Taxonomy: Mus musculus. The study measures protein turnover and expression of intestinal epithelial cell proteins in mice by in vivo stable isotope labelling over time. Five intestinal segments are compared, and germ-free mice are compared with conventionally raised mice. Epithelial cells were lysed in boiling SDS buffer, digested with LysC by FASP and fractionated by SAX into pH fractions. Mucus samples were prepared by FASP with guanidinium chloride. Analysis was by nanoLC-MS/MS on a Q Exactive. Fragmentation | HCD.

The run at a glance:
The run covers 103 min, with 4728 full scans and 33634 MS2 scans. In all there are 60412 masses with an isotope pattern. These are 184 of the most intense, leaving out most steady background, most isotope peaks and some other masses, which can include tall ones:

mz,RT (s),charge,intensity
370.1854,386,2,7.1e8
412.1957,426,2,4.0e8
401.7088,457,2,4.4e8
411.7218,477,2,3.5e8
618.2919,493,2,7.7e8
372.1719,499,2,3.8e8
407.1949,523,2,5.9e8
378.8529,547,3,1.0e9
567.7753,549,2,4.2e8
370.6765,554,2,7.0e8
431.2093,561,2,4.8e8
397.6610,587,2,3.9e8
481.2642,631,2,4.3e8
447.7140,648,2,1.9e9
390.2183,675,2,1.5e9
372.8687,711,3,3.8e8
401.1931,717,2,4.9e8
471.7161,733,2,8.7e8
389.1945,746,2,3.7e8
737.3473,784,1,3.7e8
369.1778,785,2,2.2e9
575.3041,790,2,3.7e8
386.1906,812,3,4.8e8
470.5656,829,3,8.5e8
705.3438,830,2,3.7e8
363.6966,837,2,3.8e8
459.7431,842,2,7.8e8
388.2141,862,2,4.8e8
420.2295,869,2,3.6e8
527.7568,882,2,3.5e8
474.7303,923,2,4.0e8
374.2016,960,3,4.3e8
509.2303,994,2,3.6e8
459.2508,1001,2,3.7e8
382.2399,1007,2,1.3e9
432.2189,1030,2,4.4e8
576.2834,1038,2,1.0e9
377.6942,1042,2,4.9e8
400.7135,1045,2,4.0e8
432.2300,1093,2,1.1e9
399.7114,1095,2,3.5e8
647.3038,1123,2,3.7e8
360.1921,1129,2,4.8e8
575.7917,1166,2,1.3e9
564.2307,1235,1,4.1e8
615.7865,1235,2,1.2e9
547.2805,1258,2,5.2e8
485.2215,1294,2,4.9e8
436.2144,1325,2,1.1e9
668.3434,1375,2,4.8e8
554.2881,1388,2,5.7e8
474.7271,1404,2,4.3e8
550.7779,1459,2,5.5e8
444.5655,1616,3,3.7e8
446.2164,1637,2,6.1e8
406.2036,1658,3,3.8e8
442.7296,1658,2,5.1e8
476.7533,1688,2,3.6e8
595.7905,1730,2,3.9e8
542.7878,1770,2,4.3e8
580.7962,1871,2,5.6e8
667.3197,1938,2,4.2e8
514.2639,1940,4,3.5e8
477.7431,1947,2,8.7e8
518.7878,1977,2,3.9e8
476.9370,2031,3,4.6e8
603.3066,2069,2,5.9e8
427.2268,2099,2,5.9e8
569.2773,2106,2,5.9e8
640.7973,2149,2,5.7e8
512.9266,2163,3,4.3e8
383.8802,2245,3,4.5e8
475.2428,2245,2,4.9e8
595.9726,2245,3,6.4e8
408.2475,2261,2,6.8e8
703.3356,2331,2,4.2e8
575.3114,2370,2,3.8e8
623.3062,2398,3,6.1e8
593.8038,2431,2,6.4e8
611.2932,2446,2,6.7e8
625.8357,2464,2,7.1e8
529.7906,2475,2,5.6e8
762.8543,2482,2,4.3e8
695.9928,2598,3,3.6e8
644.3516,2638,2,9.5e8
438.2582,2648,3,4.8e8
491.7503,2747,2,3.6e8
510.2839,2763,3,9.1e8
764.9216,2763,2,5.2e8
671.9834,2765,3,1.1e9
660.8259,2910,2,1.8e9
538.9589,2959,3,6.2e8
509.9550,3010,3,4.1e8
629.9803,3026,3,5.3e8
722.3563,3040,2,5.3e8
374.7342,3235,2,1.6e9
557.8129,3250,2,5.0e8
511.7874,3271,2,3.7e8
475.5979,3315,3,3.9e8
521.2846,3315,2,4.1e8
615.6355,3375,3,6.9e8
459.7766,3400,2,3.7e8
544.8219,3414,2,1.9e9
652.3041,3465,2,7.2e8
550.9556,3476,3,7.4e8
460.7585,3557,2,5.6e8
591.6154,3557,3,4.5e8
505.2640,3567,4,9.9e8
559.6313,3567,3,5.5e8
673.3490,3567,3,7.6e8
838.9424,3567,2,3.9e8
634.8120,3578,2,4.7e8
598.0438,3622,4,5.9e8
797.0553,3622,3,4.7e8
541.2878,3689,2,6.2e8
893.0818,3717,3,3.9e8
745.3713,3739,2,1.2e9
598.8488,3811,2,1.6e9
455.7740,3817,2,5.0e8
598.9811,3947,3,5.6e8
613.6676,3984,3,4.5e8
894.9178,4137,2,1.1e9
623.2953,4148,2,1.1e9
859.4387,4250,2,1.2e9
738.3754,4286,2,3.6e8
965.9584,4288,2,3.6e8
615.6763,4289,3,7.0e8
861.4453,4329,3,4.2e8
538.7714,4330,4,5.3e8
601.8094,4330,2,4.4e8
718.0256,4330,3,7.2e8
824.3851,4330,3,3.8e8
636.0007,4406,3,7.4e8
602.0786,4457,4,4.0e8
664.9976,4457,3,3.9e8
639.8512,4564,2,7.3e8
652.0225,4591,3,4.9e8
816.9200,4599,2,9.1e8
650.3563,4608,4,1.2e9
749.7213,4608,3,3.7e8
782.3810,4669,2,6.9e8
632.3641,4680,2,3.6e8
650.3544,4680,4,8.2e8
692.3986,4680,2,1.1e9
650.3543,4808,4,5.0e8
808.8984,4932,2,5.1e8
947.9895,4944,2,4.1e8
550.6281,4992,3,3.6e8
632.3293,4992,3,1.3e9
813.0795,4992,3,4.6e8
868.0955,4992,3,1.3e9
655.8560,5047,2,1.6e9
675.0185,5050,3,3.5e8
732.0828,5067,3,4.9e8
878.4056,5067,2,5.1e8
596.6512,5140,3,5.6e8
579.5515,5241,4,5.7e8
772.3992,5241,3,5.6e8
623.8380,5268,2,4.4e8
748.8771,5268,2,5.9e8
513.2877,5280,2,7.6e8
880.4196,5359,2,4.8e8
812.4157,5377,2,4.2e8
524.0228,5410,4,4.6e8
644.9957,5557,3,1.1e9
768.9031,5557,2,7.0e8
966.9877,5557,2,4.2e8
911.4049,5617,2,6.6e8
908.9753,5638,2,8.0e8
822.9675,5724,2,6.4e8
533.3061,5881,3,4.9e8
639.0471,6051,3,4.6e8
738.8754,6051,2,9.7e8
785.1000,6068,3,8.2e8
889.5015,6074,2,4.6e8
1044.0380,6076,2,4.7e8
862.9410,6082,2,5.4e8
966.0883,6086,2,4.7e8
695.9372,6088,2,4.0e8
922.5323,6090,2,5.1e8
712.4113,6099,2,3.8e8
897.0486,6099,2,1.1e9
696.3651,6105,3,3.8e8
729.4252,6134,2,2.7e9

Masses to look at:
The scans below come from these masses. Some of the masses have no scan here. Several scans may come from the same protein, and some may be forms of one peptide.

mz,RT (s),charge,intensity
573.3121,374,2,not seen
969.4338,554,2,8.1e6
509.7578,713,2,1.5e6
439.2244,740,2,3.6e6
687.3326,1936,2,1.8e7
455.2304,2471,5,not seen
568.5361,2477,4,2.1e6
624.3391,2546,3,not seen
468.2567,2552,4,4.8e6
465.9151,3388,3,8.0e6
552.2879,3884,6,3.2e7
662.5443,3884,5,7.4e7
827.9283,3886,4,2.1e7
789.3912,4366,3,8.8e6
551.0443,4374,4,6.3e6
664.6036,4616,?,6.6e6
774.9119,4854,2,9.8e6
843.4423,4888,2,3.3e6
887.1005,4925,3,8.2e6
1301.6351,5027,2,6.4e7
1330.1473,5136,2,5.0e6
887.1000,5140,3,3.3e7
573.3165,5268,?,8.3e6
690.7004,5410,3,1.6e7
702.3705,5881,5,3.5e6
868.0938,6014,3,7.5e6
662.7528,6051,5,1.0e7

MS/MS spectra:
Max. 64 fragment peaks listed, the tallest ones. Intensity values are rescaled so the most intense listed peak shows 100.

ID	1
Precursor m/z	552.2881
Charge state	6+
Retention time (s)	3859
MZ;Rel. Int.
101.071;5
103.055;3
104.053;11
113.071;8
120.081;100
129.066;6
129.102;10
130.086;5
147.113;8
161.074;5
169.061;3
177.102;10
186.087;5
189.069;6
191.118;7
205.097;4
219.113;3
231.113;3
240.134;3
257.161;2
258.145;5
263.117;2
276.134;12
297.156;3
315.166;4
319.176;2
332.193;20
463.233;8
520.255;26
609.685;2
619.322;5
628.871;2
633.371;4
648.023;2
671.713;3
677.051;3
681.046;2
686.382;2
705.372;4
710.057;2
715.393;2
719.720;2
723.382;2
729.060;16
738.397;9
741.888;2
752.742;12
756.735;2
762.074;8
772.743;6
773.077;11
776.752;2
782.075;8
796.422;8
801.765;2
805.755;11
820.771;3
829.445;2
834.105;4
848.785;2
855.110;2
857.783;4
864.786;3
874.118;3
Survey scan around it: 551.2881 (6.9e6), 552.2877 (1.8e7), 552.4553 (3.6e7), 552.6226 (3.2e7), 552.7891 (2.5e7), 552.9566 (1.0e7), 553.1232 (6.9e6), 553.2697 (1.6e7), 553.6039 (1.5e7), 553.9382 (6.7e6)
Ranked matches:
* AGFAGDDAPRAVFPSIVGRPRHQGVMVGMGQK: 0.90
Labelled peaks: 147.113: y1 | 332.193: y3 | 463.233: y4 | 520.255: y5 | 619.322: y6 | 129.066: b2 | 276.134: b3 | 129.102: y1-H2O | 130.086: y1-NH3 | 257.161: y2-H2O | 258.145: y2-NH3 | 315.166: y3-NH3 | 101.071: a2 | 161.074: internal GM-CO | 177.102: internal GF-CO | 186.087: internal QG | 189.069: internal GM | 191.118: internal FA-CO | 205.097: internal GF | 219.113: internal FA | 104.053: Imm-M | 120.081: Imm-F

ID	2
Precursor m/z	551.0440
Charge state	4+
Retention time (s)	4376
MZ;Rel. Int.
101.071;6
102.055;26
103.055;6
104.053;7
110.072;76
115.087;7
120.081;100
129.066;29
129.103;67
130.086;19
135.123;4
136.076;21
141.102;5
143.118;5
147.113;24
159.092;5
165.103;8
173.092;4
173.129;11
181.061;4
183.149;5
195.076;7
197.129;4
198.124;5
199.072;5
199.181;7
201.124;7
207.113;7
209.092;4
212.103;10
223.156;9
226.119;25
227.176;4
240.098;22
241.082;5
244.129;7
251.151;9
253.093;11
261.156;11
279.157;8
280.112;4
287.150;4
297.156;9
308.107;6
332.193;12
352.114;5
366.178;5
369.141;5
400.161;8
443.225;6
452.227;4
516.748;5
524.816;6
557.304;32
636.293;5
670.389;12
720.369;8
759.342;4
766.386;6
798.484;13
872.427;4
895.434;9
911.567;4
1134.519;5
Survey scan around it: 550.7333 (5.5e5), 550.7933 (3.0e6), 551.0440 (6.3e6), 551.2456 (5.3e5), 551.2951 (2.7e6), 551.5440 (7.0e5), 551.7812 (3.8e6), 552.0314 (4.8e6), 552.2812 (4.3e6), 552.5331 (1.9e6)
Ranked matches:
* EQEFRSIFDHIKLPQANK via the M+1 peak: 0.90
Labelled peaks: 147.113: y1 | 261.156: y2 | 332.193: y3 | 557.304: y5 | 279.157: y5^2+ | 670.389: y6 | 798.484: y7 | 911.567: y8 | 524.816: y9^2+ | 129.103: y1-H2O | 130.086: y1-NH3 | 244.129: y2-NH3 | 443.225: y4-NH3 | 240.098: b2-H2O | 241.082: b2-NH3 | 369.141: b3-H2O | 759.342: b6-H2O | 872.427: b7-H2O | 1134.519: b9-H2O | 636.293: b10-H2O^2+ | 102.055: a1 | 173.129: internal SI-CO | 198.124: internal PQ-CO | 201.124: internal SI | 223.156: internal HI-CO | 226.119: internal PQ | 251.151: internal HI | 253.093: internal DH | 297.156: internal PQA | 366.178: internal DHI | 400.161: internal FDH | 101.071: Imm-Q | 110.072: Imm-H | 120.081: Imm-F

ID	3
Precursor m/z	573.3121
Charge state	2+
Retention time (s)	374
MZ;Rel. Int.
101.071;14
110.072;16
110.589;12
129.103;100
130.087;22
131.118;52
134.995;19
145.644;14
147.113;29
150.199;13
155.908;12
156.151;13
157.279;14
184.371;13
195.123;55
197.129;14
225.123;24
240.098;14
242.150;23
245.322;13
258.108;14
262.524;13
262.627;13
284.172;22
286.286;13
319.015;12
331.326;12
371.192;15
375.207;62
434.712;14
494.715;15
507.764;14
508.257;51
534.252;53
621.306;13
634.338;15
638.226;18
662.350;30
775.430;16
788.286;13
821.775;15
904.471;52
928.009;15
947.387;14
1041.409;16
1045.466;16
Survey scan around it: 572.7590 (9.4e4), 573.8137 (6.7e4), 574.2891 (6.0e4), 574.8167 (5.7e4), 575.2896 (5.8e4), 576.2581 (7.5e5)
Ranked matches:
* IQELKGSQDK: 0.99
Labelled peaks: 147.113: y1 | 534.252: y5 | 662.350: y6 | 775.430: y7 | 904.471: y8 | 242.150: b2 | 371.192: b3 | 129.103: y1-H2O | 130.087: y1-NH3 | 507.764: y9-H2O^2+ | 508.257: y9-NH3^2+ | 225.123: b2-NH3 | 101.071: Imm-Q

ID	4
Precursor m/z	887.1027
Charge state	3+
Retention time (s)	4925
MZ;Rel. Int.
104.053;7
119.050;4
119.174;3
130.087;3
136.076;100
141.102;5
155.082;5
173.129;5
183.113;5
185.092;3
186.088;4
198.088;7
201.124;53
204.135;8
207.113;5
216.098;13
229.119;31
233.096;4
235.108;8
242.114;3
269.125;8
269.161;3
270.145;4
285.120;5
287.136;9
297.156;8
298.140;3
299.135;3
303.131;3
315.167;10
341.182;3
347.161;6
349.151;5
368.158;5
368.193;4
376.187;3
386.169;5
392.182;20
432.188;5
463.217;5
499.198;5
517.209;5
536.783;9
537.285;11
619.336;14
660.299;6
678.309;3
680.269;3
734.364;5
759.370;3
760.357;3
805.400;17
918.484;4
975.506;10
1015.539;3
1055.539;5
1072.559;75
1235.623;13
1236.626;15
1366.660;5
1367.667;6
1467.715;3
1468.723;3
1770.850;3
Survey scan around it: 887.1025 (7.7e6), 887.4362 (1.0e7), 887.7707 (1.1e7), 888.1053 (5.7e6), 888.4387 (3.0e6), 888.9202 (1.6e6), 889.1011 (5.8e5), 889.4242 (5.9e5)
Ranked matches:
* DLYANTVLSGGTTMYPGIADRMQK(+57.02): 0.50
* DLYANTVLSGGTTMYPGIADRM(+57.02)QK: 0.10
* DLYANTVLSGGTTMYPGLADRM(+57.02)QK: 0.10
Labelled peaks (first sequence): 204.135: y1 | 619.336: y4 | 734.364: y5 | 805.400: y6 | 918.484: y7 | 975.506: y8 | 1072.559: y9 | 536.783: y9^2+ | 1235.623: y10 | 1366.660: y11 | 1467.715: y12 | 229.119: b2 | 392.182: b3 | 463.217: b4 | 678.309: b6 | 315.167: y2-NH3 | 1055.539: y9-NH3 | 660.299: b6-H2O | 759.370: b7-H2O | 760.357: b7-NH3 | 201.124: a2 | 155.082: internal PG | 186.088: internal AN | 198.088: internal NT-H2O | 207.113: internal YA-CO | 216.098: internal NT | 233.096: internal TM | 235.108: internal YA | 269.125: internal ANT-H2O | 287.136: internal ANT | 303.131: internal SGGT | 349.151: internal YAN | 104.053: Imm-M | 136.076: Imm-Y | 537.285: y9^2+ iso1 | 1236.626: y10 iso1 | 1367.667: y11 iso1 | 1468.723: y12 iso1

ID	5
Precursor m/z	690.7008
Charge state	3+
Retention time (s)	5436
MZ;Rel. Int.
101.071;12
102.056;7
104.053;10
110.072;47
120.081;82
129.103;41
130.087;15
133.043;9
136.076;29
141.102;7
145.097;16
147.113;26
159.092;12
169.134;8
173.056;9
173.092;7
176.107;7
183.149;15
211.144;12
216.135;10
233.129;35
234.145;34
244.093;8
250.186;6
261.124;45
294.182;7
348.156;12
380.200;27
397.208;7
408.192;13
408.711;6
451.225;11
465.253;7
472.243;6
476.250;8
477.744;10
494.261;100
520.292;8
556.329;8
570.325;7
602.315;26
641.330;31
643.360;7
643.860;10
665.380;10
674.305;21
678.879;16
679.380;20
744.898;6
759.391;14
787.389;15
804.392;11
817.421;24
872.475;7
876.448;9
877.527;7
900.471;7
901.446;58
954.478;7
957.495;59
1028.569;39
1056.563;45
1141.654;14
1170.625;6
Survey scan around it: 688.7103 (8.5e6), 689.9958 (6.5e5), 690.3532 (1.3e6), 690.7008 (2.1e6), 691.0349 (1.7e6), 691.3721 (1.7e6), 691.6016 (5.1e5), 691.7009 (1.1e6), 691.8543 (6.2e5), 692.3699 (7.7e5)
Ranked matches:
* TAC(+57.02)ARNIIGVIPYFPYSK: 0.99
Labelled peaks: 147.113: y1 | 234.145: y2 | 397.208: y3 | 494.261: y4 | 641.330: y5 | 804.392: y6 | 901.446: y7 | 451.225: y7^2+ | 1170.625: y10 | 173.092: b2 | 674.305: b6 | 787.389: b7 | 900.471: b8 | 957.495: b9 | 1056.563: b10 | 129.103: y1-H2O | 130.087: y1-NH3 | 216.135: y2-H2O | 476.250: y4-H2O | 145.097: a2 | 759.391: a7 | 872.475: a8 | 1028.569: a10 | 183.149: internal IP-CO | 211.144: internal IP | 233.129: internal PY-CO | 261.124: internal PY | 348.156: internal PYS | 408.192: internal PYF | 120.081: Imm-F | 133.043: Imm-C(cam) | 136.076: Imm-Y

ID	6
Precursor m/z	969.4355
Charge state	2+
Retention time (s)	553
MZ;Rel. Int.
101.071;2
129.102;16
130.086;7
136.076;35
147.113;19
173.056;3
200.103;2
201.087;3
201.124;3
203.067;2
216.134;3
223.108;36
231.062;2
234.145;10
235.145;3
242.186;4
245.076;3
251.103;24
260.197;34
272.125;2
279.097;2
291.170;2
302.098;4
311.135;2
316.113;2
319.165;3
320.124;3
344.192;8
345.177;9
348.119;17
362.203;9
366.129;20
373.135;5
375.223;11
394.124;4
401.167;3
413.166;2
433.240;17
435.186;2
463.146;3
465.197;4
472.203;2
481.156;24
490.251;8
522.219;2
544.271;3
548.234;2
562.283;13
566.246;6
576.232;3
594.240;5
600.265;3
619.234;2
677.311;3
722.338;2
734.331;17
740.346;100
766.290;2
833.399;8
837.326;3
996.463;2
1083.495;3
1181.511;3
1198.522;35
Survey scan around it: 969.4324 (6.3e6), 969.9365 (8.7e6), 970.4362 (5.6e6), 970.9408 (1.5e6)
Ranked matches: no peptide assigned

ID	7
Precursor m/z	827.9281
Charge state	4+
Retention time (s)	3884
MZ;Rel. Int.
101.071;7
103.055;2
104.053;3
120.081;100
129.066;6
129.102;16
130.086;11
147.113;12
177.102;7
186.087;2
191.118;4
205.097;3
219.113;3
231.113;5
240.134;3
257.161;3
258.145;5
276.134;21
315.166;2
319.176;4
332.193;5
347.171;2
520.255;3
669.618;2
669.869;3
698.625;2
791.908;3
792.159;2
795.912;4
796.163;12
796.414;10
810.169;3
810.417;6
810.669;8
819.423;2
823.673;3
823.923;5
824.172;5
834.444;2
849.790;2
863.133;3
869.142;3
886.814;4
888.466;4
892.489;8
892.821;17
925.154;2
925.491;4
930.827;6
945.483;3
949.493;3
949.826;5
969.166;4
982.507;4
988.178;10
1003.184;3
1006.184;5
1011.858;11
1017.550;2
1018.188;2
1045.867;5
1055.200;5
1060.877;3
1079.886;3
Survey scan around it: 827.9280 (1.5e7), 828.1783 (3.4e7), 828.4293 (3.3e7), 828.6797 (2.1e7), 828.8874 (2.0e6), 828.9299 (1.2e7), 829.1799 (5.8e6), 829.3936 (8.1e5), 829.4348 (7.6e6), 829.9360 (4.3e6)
The same neutral mass as scan 1, at another charge and at about the same time. Shared peaks include scan 1's b2, b3, y1, y3 and y5.
Ranked matches:
* AGFAGDDAPRAVFPSIVGRPRHQGVMVGMGQK: 0.90
Labelled peaks: 147.113: y1 | 332.193: y3 | 520.255: y5 | 819.423: y15^2+ | 1017.550: y19^2+ | 892.489: y25^3+ | 930.827: y26^3+ | 969.166: y27^3+ | 988.178: y28^3+ | 1011.858: y29^3+ | 1060.877: y30^3+ | 795.912: y30^4+ | 1079.886: y31^3+ | 810.169: y31^4+ | 129.066: b2 | 276.134: b3 | 347.171: b4 | 949.493: b28^3+ | 129.102: y1-H2O | 130.086: y1-NH3 | 257.161: y2-H2O | 258.145: y2-NH3 | 315.166: y3-NH3 | 982.507: b20-H2O^2+ | 101.071: a2 | 319.176: a4 | 823.673: precursor-NH3^4+ | 177.102: internal GF-CO | 186.087: internal QG | 191.118: internal FA-CO | 205.097: internal GF | 219.113: internal FA | 104.053: Imm-M | 120.081: Imm-F | 796.163: y30^4+ iso1 | 796.414: y30^4+ iso2 | 810.417: y31^4+ iso1 | 810.669: y31^4+ iso2 | 823.923: precursor-NH3^4+ iso1 | 824.172: precursor-NH3^4+ iso2 | 892.821: y25^3+ iso1 | 949.826: b28^3+ iso1

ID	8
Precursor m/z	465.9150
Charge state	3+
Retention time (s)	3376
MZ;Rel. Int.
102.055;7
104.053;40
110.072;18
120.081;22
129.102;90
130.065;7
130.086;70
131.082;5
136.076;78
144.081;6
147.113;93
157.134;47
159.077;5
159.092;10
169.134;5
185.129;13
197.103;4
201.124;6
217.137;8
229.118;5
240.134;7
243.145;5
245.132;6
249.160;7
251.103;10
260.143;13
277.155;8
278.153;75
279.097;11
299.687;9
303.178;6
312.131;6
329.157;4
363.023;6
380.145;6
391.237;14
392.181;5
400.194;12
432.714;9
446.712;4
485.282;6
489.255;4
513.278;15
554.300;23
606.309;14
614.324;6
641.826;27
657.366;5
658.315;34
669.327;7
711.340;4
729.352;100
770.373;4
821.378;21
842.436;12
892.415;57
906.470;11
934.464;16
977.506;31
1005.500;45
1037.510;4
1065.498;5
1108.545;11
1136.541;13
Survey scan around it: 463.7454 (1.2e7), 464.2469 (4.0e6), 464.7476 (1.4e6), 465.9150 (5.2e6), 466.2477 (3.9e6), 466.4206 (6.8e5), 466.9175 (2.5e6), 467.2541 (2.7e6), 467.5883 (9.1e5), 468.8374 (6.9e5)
Ranked matches:
* LAGRDLTDYLMK: 0.99
Labelled peaks: 147.113: y1 | 278.153: y2 | 391.237: y3 | 554.300: y4 | 669.327: y5 | 770.373: y6 | 606.309: y10^2+ | 641.826: y11^2+ | 185.129: b2 | 513.278: b5 | 842.436: b8 | 1005.500: b9 | 129.102: y1-H2O | 130.086: y1-NH3 | 260.143: y2-H2O | 157.134: a2 | 485.282: a5 | 977.506: a9 | 201.124: internal DL-CO | 217.137: internal LM-CO | 229.118: internal DL | 245.132: internal LM | 249.160: internal YL-CO | 251.103: internal DY-CO | 277.155: internal YL | 279.097: internal DY | 329.157: internal GRD | 380.145: internal TDY | 392.181: internal DYL | 400.194: internal AGRD | 104.053: Imm-M | 136.076: Imm-Y

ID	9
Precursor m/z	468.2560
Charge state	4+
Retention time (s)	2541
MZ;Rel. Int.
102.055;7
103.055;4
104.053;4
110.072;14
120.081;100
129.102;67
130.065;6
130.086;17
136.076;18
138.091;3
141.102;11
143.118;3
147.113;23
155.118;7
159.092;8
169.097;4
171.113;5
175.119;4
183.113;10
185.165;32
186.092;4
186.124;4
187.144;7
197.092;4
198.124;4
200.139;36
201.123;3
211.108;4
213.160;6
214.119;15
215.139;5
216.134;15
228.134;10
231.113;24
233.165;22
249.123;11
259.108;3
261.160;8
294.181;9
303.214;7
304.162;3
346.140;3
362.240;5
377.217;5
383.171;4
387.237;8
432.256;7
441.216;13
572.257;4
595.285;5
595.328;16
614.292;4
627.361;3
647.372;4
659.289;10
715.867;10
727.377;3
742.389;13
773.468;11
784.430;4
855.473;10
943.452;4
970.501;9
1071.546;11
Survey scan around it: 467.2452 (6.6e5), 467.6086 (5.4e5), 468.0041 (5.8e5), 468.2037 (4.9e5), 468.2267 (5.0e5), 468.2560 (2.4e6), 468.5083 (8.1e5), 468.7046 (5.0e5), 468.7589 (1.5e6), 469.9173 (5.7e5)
Ranked matches:
* IVNLGSSKTDLFYERK: 0.99
Labelled peaks: 147.113: y1 | 303.214: y2 | 432.256: y3 | 742.389: y5 | 855.473: y6 | 970.501: y7 | 1071.546: y8 | 715.867: y12^2+ | 213.160: b2 | 129.102: y1-H2O | 130.086: y1-NH3 | 185.165: a2 | 102.055: Imm-E | 120.081: Imm-F | 136.076: Imm-Y

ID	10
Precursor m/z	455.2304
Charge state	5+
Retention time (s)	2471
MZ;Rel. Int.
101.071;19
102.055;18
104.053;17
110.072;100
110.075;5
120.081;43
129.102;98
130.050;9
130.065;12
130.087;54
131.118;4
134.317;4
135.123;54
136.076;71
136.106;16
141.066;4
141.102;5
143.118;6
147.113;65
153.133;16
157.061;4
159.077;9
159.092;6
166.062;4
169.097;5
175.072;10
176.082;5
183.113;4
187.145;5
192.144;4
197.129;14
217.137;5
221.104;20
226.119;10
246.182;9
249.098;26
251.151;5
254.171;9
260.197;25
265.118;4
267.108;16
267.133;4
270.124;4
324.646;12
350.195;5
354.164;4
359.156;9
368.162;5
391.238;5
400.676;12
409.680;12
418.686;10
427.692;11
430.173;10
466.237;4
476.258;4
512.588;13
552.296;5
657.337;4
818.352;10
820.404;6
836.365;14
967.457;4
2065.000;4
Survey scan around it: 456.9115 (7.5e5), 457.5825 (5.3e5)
Ranked matches:
* EHQRDSTLLQDKYEHMLK via the M+1 peak: 0.90
Labelled peaks: 147.113: y1 | 260.197: y2 | 391.238: y3 | 657.337: y5 | 820.404: y6 | 267.108: b2 | 427.692: b7^2+ | 967.457: b8 | 129.102: y1-H2O | 130.087: y1-NH3 | 466.237: y7-NH3^2+ | 249.098: b2-H2O | 267.133: b4-H2O^2+ | 324.646: b5-H2O^2+ | 368.162: b6-H2O^2+ | 836.365: b7-H2O | 418.686: b7-H2O^2+ | 102.055: a1 | 430.173: internal YEH | 101.071: Imm-Q | 104.053: Imm-M | 110.072: Imm-H | 136.076: Imm-Y

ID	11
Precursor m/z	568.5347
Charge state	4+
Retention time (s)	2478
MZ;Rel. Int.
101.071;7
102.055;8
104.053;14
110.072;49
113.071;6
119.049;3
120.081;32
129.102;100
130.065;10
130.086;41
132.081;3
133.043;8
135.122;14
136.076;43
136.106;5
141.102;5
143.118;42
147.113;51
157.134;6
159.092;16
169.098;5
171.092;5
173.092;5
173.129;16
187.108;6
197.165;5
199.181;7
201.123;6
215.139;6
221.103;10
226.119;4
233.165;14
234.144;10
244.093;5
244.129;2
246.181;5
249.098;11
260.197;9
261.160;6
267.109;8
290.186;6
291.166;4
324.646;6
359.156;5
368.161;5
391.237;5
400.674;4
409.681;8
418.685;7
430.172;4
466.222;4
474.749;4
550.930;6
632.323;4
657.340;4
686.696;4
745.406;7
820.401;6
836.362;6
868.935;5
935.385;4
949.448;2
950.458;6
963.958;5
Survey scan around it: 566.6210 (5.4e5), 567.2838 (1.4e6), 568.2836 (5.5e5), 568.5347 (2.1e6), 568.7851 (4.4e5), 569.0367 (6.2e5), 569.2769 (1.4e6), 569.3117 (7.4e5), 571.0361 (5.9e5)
Ranked matches:
* EHQRDSTLLQDKYEHMLK: 0.90
Labelled peaks: 147.113: y1 | 260.197: y2 | 391.237: y3 | 657.340: y5 | 820.401: y6 | 474.749: y7^2+ | 267.109: b2 | 129.102: y1-H2O | 130.086: y1-NH3 | 249.098: b2-H2O | 324.646: b5-H2O^2+ | 368.161: b6-H2O^2+ | 836.362: b7-H2O | 418.685: b7-H2O^2+ | 949.448: b8-H2O | 102.055: a1 | 430.172: internal YEH | 101.071: Imm-Q | 104.053: Imm-M | 110.072: Imm-H | 136.076: Imm-Y

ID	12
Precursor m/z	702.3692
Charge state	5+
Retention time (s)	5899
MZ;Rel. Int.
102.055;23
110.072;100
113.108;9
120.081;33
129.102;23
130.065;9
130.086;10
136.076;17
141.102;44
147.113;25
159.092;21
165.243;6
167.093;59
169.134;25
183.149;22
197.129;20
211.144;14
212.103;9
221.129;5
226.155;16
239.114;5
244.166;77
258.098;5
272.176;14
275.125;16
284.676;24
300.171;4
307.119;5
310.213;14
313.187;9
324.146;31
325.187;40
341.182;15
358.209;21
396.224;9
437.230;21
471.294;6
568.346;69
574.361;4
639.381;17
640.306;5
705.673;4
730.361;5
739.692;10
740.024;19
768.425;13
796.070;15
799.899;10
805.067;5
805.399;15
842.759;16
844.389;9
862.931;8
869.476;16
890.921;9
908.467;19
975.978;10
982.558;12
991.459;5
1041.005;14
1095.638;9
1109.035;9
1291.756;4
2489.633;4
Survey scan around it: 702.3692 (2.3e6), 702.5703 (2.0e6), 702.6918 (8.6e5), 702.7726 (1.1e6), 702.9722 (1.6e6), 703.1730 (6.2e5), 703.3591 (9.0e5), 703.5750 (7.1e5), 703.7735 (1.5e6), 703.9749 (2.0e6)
Ranked matches:
* IWHH(+57.02)TFYNELRVAPEEHPVLLTEAPLNPK: 0.55
* IWHHTFYNE(+57.02)LRVAPEEHPVLLTEAPLNPK: 0.05
Labelled peaks (first sequence): 147.113: y1 | 244.166: y2 | 358.209: y3 | 471.294: y4 | 568.346: y5 | 284.676: y5^2+ | 639.381: y6 | 768.425: y7 | 869.476: y8 | 982.558: y9 | 1095.638: y10 | 1291.756: y12 | 300.171: b2 | 437.230: b3 | 862.931: b13^2+ | 975.978: b15^2+ | 1109.035: b17^2+ | 739.692: b17^3+ | 805.067: b19^3+ | 842.759: b20^3+ | 129.102: y1-H2O | 130.086: y1-NH3 | 226.155: y2-H2O | 341.182: y3-NH3 | 272.176: a2 | 169.134: internal PV-CO | 183.149: internal PL-CO | 197.129: internal PV | 211.144: internal PL | 212.103: internal NP | 310.213: internal PVL | 324.146: internal WH | 325.187: internal PLN | 396.224: internal APLN | 102.055: Imm-E | 110.072: Imm-H | 120.081: Imm-F | 136.076: Imm-Y | 159.092: Imm-W | 740.024: b17^3+ iso1 | 805.399: b19^3+ iso1

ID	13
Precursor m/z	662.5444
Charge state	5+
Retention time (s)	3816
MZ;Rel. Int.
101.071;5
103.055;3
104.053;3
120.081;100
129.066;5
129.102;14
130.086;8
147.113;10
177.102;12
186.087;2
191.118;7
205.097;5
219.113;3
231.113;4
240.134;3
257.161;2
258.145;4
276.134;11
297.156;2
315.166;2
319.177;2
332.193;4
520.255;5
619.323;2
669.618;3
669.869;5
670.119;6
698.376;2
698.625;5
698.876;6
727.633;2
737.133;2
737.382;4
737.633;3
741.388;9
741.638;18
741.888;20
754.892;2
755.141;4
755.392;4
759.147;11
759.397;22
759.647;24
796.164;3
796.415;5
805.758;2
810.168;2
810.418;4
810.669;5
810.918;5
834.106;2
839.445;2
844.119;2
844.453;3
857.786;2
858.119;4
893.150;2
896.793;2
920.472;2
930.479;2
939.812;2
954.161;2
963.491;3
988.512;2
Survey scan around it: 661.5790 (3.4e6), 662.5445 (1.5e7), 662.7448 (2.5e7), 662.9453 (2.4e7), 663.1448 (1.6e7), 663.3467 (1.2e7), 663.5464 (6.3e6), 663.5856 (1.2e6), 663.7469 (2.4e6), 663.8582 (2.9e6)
The same neutral mass as scan 1, in a different charge state. Recurring here: scan 1's b2, b3, y1, y3, y5 and y6.
Ranked matches:
* AGFAGDDAPRAVFPSIVGRPRHQGVMVGMGQK: 0.60
Labelled peaks: 147.113: y1 | 332.193: y3 | 520.255: y5 | 619.323: y6 | 129.066: b2 | 276.134: b3 | 930.479: b27^3+ | 129.102: y1-H2O | 130.086: y1-NH3 | 257.161: y2-H2O | 258.145: y2-NH3 | 315.166: y3-NH3 | 810.918: y15-NH3^2+ | 101.071: a2 | 104.053: Imm-M | 120.081: Imm-F

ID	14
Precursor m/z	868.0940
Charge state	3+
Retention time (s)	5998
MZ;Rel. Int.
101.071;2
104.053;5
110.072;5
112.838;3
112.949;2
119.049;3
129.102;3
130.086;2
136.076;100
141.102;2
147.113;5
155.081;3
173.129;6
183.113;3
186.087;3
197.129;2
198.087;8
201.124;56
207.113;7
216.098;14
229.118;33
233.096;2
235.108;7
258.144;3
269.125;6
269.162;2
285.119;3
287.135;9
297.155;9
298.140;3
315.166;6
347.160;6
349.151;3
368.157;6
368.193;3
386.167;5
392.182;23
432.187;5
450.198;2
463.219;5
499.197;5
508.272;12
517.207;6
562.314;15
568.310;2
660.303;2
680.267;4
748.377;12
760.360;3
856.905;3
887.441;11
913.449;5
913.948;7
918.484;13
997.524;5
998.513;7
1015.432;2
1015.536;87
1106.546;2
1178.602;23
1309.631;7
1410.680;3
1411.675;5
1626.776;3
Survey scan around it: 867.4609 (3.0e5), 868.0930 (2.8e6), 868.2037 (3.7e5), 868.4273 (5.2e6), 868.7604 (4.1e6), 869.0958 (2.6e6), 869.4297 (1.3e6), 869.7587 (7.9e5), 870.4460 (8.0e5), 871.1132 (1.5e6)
Ranked matches:
* DLYANTVLSGGTTMYPGIADRMQK: 0.50
* DLYANTVLSGGTTMYPGLADRMQK: 0.50
Labelled peaks (first sequence): 147.113: y1 | 562.314: y4 | 748.377: y6 | 918.484: y8 | 1015.536: y9 | 508.272: y9^2+ | 1178.602: y10 | 1309.631: y11 | 1410.680: y12 | 856.905: y16^2+ | 913.449: y17^2+ | 229.118: b2 | 392.182: b3 | 463.219: b4 | 129.102: y1-H2O | 130.086: y1-NH3 | 258.144: y2-NH3 | 997.524: y9-H2O | 998.513: y9-NH3 | 660.303: b6-H2O | 201.124: a2 | 155.081: internal PG | 186.087: internal AN | 198.087: internal NT-H2O | 207.113: internal YA-CO | 216.098: internal NT | 233.096: internal TM | 235.108: internal YA | 269.125: internal ANT-H2O | 287.135: internal ANT | 297.155: internal NTV-H2O | 315.166: internal NTV | 349.151: internal YAN | 450.198: internal YANT | 101.071: Imm-Q | 104.053: Imm-M | 136.076: Imm-Y | 913.948: y17^2+ iso1

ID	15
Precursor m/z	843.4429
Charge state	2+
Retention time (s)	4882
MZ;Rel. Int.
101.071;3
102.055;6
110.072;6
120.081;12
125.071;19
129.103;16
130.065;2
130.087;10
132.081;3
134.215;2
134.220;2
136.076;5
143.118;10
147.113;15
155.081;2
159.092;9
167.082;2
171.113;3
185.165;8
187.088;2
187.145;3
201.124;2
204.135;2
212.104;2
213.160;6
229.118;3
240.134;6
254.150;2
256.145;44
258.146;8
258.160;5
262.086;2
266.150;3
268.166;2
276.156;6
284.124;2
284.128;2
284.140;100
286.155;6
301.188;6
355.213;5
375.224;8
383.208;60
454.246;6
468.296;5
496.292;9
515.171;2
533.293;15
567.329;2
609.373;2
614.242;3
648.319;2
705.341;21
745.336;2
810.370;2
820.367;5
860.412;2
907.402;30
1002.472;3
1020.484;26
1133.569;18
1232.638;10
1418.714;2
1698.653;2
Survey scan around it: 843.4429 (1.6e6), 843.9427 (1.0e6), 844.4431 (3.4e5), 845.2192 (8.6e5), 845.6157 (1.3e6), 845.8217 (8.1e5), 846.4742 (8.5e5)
Ranked matches:
* AVPWVILSDGDGTVEK: 0.99
Labelled peaks: 147.113: y1 | 276.156: y2 | 375.224: y3 | 533.293: y5 | 648.319: y6 | 705.341: y7 | 820.367: y8 | 907.402: y9 | 1020.484: y10 | 1133.569: y11 | 1232.638: y12 | 1418.714: y13 | 171.113: b2 | 268.166: b3 | 454.246: b4 | 129.103: y1-H2O | 130.087: y1-NH3 | 258.146: y2-H2O | 1002.472: y10-H2O | 143.118: a2 | 383.208: internal VPW | 496.292: internal PWVI | 609.373: internal PWVIL | 102.055: Imm-E | 159.092: Imm-W

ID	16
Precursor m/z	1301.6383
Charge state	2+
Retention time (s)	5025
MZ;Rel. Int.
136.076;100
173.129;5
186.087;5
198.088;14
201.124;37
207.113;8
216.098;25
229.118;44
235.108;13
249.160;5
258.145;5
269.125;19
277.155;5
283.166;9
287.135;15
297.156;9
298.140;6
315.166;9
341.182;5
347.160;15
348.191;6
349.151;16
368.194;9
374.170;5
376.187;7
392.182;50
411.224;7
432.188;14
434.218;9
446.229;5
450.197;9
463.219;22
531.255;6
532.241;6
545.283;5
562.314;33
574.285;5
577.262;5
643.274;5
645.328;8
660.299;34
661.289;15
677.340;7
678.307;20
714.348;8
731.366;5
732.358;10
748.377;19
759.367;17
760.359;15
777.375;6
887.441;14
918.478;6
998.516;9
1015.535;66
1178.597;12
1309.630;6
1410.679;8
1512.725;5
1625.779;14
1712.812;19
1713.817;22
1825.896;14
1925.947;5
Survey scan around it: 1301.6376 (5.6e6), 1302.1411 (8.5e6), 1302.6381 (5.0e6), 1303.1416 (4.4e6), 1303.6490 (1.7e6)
Ranked matches:
* DLYANTVLSGGTTMYPGIADRMQK: 0.50
* DLYANTVLSGGTTMYPGLADRMQK: 0.50
Labelled peaks (first sequence): 562.314: y4 | 677.340: y5 | 748.377: y6 | 918.478: y8 | 1015.535: y9 | 1178.597: y10 | 1309.630: y11 | 1410.679: y12 | 1625.779: y15 | 1712.812: y16 | 1825.896: y17 | 229.118: b2 | 392.182: b3 | 463.219: b4 | 577.262: b5 | 678.307: b6 | 777.375: b7 | 1925.947: b19 | 258.145: y2-NH3 | 545.283: y4-NH3 | 998.516: y9-NH3 | 374.170: b3-H2O | 660.299: b6-H2O | 661.289: b6-NH3 | 759.367: b7-H2O | 760.359: b7-NH3 | 201.124: a2 | 186.087: internal AN | 198.088: internal NT-H2O | 207.113: internal YA-CO | 216.098: internal NT | 235.108: internal YA | 249.160: internal LY-CO | 269.125: internal ANT-H2O | 277.155: internal LY | 287.135: internal ANT | 297.156: internal NTV-H2O | 315.166: internal NTV | 348.191: internal LYA | 349.151: internal YAN | 450.197: internal YANT | 136.076: Imm-Y | 1713.817: y16 iso1

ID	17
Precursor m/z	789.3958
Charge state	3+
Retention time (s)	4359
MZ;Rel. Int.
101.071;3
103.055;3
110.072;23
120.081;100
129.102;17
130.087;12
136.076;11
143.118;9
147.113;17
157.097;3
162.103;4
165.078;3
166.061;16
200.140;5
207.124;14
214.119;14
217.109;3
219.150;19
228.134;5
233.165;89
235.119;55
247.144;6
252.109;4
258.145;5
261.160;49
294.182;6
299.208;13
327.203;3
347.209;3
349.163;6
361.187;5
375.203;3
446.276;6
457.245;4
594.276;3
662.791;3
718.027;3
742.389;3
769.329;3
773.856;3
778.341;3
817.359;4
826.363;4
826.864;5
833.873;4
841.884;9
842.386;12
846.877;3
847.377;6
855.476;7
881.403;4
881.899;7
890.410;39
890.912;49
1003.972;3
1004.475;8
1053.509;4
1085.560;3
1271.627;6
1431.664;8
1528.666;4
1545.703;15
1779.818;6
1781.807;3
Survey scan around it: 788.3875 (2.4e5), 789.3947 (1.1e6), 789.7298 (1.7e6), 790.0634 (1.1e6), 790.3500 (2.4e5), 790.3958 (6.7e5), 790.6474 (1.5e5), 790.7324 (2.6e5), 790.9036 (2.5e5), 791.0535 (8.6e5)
Ranked matches:
* IFVGGIPHNC(+57.02)GETELREYFK: 0.99
Labelled peaks: 147.113: y1 | 294.182: y2 | 457.245: y3 | 742.389: y5 | 855.476: y6 | 1085.560: y8 | 1271.627: y10 | 1431.664: y11 | 1545.703: y12 | 841.884: y13^2+ | 1779.818: y14 | 890.410: y14^2+ | 1003.972: y17^2+ | 1053.509: y18^2+ | 261.160: b2 | 129.102: y1-H2O | 130.087: y1-NH3 | 1528.666: y12-NH3 | 881.403: y14-H2O^2+ | 881.899: y14-NH3^2+ | 233.165: a2 | 157.097: internal VG | 207.124: internal PH-CO | 214.119: internal VGG | 219.150: internal FV-CO | 228.134: internal GGI | 235.119: internal PH | 247.144: internal FV | 252.109: internal HN | 327.203: internal VGGI | 349.163: internal PHN | 361.187: internal FVGG | 110.072: Imm-H | 120.081: Imm-F | 136.076: Imm-Y | 842.386: y13^2+ iso1 | 890.912: y14^2+ iso1 | 1004.475: y17^2+ iso1

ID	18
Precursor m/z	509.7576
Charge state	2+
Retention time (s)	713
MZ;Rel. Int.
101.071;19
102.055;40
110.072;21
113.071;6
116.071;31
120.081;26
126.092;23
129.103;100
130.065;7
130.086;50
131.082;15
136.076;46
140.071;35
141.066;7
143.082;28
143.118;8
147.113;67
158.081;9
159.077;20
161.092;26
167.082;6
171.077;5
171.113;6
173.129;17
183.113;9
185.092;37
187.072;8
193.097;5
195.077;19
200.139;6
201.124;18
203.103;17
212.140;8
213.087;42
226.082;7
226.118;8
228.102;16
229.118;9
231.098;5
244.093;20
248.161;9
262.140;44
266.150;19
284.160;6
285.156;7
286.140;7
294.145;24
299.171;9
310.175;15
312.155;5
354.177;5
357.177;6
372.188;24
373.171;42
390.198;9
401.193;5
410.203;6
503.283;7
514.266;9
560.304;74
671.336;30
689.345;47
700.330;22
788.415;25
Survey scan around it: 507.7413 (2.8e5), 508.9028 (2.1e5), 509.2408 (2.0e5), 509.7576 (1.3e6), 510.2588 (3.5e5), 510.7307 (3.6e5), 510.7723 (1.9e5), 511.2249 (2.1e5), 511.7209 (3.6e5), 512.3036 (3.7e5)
Ranked matches:
* ETVEGLQDK: 0.99
Labelled peaks: 147.113: y1 | 262.140: y2 | 390.198: y3 | 503.283: y4 | 560.304: y5 | 689.345: y6 | 788.415: y7 | 231.098: b2 | 129.103: y1-H2O | 130.086: y1-NH3 | 372.188: y3-H2O | 373.171: y3-NH3 | 671.336: y6-H2O | 213.087: b2-H2O | 312.155: b3-H2O | 102.055: a1 | 203.103: a2 | 143.118: internal GL-CO | 159.077: internal EG-CO | 171.113: internal GL | 173.129: internal TV-CO | 183.113: internal TV-H2O | 187.072: internal EG | 201.124: internal TV | 229.118: internal VE | 244.093: internal QD | 286.140: internal VEG | 299.171: internal GLQ | 357.177: internal LQD | 101.071: Imm-Q

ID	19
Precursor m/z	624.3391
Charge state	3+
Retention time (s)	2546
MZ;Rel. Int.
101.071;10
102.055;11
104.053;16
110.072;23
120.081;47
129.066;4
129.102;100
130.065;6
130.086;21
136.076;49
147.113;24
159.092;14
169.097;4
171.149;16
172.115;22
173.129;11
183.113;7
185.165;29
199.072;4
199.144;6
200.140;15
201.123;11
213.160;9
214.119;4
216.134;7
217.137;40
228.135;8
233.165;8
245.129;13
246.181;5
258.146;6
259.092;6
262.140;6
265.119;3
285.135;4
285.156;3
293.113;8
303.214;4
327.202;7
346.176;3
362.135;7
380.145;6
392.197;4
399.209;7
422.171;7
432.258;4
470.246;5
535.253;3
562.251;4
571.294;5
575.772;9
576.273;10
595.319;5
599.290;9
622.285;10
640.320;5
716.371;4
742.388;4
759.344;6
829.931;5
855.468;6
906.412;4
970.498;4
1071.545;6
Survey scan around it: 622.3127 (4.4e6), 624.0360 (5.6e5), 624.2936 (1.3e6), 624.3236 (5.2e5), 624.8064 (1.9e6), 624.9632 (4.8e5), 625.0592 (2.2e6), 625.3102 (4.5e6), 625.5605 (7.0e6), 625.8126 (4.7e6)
Ranked matches:
* IVNLGSSKTDLFYERK via the M+1 peak: 0.90
* IVN(+0.98)LGSSKTDLFYERK: 0.05
Labelled peaks (first sequence): 147.113: y1 | 303.214: y2 | 432.258: y3 | 595.319: y4 | 742.388: y5 | 855.468: y6 | 970.498: y7 | 1071.545: y8 | 213.160: b2 | 327.202: b3 | 129.102: y1-H2O | 130.086: y1-NH3 | 185.165: a2 | 258.146: internal LGS | 285.156: internal NLG | 102.055: Imm-E | 120.081: Imm-F | 136.076: Imm-Y

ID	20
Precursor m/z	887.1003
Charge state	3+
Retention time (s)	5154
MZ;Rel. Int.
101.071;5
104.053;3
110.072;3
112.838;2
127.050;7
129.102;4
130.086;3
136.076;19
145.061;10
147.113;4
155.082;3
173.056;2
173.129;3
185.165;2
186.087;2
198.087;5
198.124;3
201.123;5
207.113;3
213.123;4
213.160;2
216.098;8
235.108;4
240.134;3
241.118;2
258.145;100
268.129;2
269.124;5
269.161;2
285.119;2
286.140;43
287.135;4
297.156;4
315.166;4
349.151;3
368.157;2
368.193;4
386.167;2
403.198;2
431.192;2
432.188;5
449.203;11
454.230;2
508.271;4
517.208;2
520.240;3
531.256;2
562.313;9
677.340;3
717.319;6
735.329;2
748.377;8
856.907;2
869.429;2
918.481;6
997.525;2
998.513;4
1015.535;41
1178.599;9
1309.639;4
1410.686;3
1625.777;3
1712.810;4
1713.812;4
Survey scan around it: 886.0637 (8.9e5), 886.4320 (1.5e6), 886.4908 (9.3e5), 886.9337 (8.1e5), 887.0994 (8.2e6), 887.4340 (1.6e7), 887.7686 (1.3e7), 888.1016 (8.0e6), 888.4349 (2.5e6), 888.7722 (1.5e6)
Ranked matches:
* (+57.02)-DLYANTVLSGGTTMYPGIADRMQK: 0.40
* (+57.02)-DLYANTVLSGGTTMYPGLADRMQK: 0.40
* D(+57.02)LYANTVLSGGTTMYPGIADRMQK: 0.05
Labelled peaks (first sequence): 147.113: y1 | 562.313: y4 | 677.340: y5 | 748.377: y6 | 918.481: y8 | 1015.535: y9 | 508.271: y9^2+ | 1178.599: y10 | 1309.639: y11 | 1410.686: y12 | 1625.777: y15 | 1712.810: y16 | 856.907: y16^2+ | 173.056: b1 | 286.140: b2 | 449.203: b3 | 520.240: b4 | 735.329: b6 | 129.102: y1-H2O | 130.086: y1-NH3 | 997.525: y9-H2O | 998.513: y9-NH3 | 268.129: b2-H2O | 431.192: b3-H2O | 717.319: b6-H2O | 145.061: a1 | 258.145: a2 | 155.082: internal PG | 173.129: internal TV-CO | 185.165: internal VL-CO | 186.087: internal AN | 198.087: internal NT-H2O | 201.123: internal TV | 207.113: internal YA-CO | 213.160: internal VL | 216.098: internal NT | 235.108: internal YA | 269.124: internal ANT-H2O | 287.135: internal ANT | 297.156: internal NTV-H2O | 315.166: internal NTV | 349.151: internal YAN | 454.230: internal PGIAD | 101.071: Imm-Q | 104.053: Imm-M | 136.076: Imm-Y | 1713.812: y16 iso1

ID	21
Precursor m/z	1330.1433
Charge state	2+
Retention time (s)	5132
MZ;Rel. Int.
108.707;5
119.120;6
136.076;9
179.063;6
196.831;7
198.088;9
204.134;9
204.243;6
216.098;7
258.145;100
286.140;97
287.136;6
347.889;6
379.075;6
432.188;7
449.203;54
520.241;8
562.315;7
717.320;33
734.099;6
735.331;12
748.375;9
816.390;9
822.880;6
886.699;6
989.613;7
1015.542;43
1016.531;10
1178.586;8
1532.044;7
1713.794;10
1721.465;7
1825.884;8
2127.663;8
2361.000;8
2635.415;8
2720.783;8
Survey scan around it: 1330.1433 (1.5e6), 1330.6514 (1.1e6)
Ranked matches:
* (+57.02)-DLYANTVLSGGTTMYPGIADRMQK: 0.20
* (+57.02)-DLYANTVLSGGTTMYPGLADRMQK: 0.20
Labelled peaks (first sequence): 562.315: y4 | 748.375: y6 | 1015.542: y9 | 1178.586: y10 | 1825.884: y17 | 286.140: b2 | 449.203: b3 | 520.241: b4 | 735.331: b6 | 717.320: b6-H2O | 816.390: b7-H2O | 258.145: a2 | 198.088: internal NT-H2O | 216.098: internal NT | 287.136: internal ANT | 136.076: Imm-Y

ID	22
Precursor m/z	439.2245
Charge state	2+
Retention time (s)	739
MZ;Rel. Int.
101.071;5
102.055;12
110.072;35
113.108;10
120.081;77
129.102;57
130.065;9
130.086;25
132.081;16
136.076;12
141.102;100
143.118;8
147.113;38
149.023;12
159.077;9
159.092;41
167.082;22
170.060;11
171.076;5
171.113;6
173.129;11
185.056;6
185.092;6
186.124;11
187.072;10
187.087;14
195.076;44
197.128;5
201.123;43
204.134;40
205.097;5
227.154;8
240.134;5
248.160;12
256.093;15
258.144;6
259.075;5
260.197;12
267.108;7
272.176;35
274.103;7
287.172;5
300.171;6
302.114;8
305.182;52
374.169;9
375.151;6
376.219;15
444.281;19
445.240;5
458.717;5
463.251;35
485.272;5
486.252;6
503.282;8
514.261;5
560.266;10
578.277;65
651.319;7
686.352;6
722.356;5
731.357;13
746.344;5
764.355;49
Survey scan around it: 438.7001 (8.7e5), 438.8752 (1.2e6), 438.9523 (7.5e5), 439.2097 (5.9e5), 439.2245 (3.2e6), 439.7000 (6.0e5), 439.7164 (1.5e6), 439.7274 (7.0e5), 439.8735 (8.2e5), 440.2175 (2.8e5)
Ranked matches:
* IWDSATGK: 0.99
Labelled peaks: 147.113: y1 | 204.134: y2 | 305.182: y3 | 376.219: y4 | 463.251: y5 | 578.277: y6 | 764.355: y7 | 300.171: b2 | 129.102: y1-H2O | 130.086: y1-NH3 | 186.124: y2-H2O | 287.172: y3-H2O | 445.240: y5-H2O | 560.266: y6-H2O | 746.344: y7-H2O | 374.169: y7-NH3^2+ | 272.176: a2 | 256.093: internal DSA-H2O | 274.103: internal DSA | 375.151: internal DSAT | 159.092: Imm-W

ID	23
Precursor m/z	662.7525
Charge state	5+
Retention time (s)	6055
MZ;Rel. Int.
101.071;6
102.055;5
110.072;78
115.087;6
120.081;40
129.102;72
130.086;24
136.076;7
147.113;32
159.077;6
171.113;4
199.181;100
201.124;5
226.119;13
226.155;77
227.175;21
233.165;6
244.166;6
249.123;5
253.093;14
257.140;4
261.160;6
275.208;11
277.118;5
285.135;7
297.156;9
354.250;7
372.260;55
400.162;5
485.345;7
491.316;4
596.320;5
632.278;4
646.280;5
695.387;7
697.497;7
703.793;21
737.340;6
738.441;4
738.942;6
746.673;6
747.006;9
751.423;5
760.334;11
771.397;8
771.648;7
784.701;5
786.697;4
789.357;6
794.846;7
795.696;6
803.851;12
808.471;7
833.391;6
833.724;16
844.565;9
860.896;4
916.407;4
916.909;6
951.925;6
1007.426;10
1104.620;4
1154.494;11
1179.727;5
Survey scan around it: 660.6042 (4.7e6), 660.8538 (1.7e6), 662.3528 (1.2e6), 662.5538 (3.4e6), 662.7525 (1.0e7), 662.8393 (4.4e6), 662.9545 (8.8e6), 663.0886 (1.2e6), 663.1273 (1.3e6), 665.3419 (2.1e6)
Ranked matches:
* IIFEDDRC(+57.02)LAFHDISPQAPTHFLVIPKK via the M+2 peak: 0.90
Labelled peaks: 147.113: y1 | 275.208: y2 | 372.260: y3 | 485.345: y4 | 697.497: y6 | 844.565: y7 | 491.316: y8^2+ | 1179.727: y10 | 738.441: y13^2+ | 227.175: b2 | 129.102: y1-H2O | 130.086: y1-NH3 | 354.250: y3-H2O | 199.181: a2 | 201.124: internal IS | 226.119: internal PQ | 226.155: internal PK | 233.165: internal IF-CO | 249.123: internal FE-CO | 253.093: internal HD | 257.140: internal FH-CO | 261.160: internal IF | 277.118: internal FE | 285.135: internal FH | 297.156: internal PQA | 400.162: internal FHD | 596.320: internal PTHFL | 695.387: internal PTHFLV | 101.071: Imm-Q | 102.055: Imm-E | 110.072: Imm-H | 120.081: Imm-F | 738.942: y13^2+ iso1

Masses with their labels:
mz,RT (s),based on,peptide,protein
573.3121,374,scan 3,IQELKGSQDK,Ces2a
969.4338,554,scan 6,not assigned,-
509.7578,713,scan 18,ETVEGLQDK,Clip2
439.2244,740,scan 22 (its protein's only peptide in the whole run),IWDSATGK,Apaf1 (rests on one peptide)
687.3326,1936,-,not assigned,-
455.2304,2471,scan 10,EHQRDSTLLQDKYEHMLK via the M+1 peak,Clip2
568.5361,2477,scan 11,EHQRDSTLLQDKYEHMLK,Clip2
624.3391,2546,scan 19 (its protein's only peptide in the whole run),IVNLGSSKTDLFYERK via the M+1 peak,Phf5a (rests on one peptide)
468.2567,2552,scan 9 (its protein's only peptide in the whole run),IVNLGSSKTDLFYERK,Phf5a (rests on one peptide)
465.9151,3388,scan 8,LAGRDLTDYLMK,Actb (or a close relative)
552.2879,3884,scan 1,AGFAGDDAPRAVFPSIVGRPRHQGVMVGMGQK,Actb (or a close relative)
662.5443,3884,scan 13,AGFAGDDAPRAVFPSIVGRPRHQGVMVGMGQK (uncertain),"Actb (or a close relative), if the peptide is right"
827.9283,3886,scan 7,AGFAGDDAPRAVFPSIVGRPRHQGVMVGMGQK,Actb (or a close relative)
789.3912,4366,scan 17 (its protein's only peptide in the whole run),IFVGGIPHNC(+57.02)GETELREYFK,Dazap1 (rests on one peptide)
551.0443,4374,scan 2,EQEFRSIFDHIKLPQANK via the M+1 peak,Bclaf1
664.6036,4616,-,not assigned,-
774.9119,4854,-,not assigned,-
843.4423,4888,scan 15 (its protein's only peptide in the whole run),AVPWVILSDGDGTVEK,Cant1 (rests on one peptide)
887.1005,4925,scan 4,DLYANTVLSGGTTMYPGIADRMQK(+57.02) (only a guess),"Actb (or a close relative), if the peptide is right"
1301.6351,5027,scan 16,DLYANTVLSGGTTMYPGIADRMQK (I or L uncertain),Actb (or a close relative)
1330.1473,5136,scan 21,(+57.02)-DLYANTVLSGGTTMYPGIADRMQK (only a guess),"Actb (or a close relative), if the peptide is right"
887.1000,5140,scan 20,(+57.02)-DLYANTVLSGGTTMYPGIADRMQK (site uncertain),Actb (or a close relative)
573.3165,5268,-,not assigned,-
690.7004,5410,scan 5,TAC(+57.02)ARNIIGVIPYFPYSK,Prpsap1
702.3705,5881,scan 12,IWHH(+57.02)TFYNELRVAPEEHPVLLTEAPLNPK (uncertain),"Actb (or a close relative), if the peptide is right"
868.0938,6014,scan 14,DLYANTVLSGGTTMYPGIADRMQK (I or L uncertain),Actb (or a close relative)
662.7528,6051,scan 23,IIFEDDRC(+57.02)LAFHDISPQAPTHFLVIPKK via the M+2 peak,Hint1

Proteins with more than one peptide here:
- Scans 1, 7, 8, 14, 16 and 20: 3 peptides of Actin, cytoplasmic 1 (Actb, P60710). These scans cover residues 19-50, 180-191 and 292-315 of its 375 residues. Each could also come from a close relative. Scans 4, 12, 13 and 21 may belong here too.
- Scans 10, 11 and 18: 2 peptides of CAP-Gly domain-containing linker protein 2 (Clip2, Q9Z0H8). These scans cover residues 556-573 and 824-832 of its 1047 residues.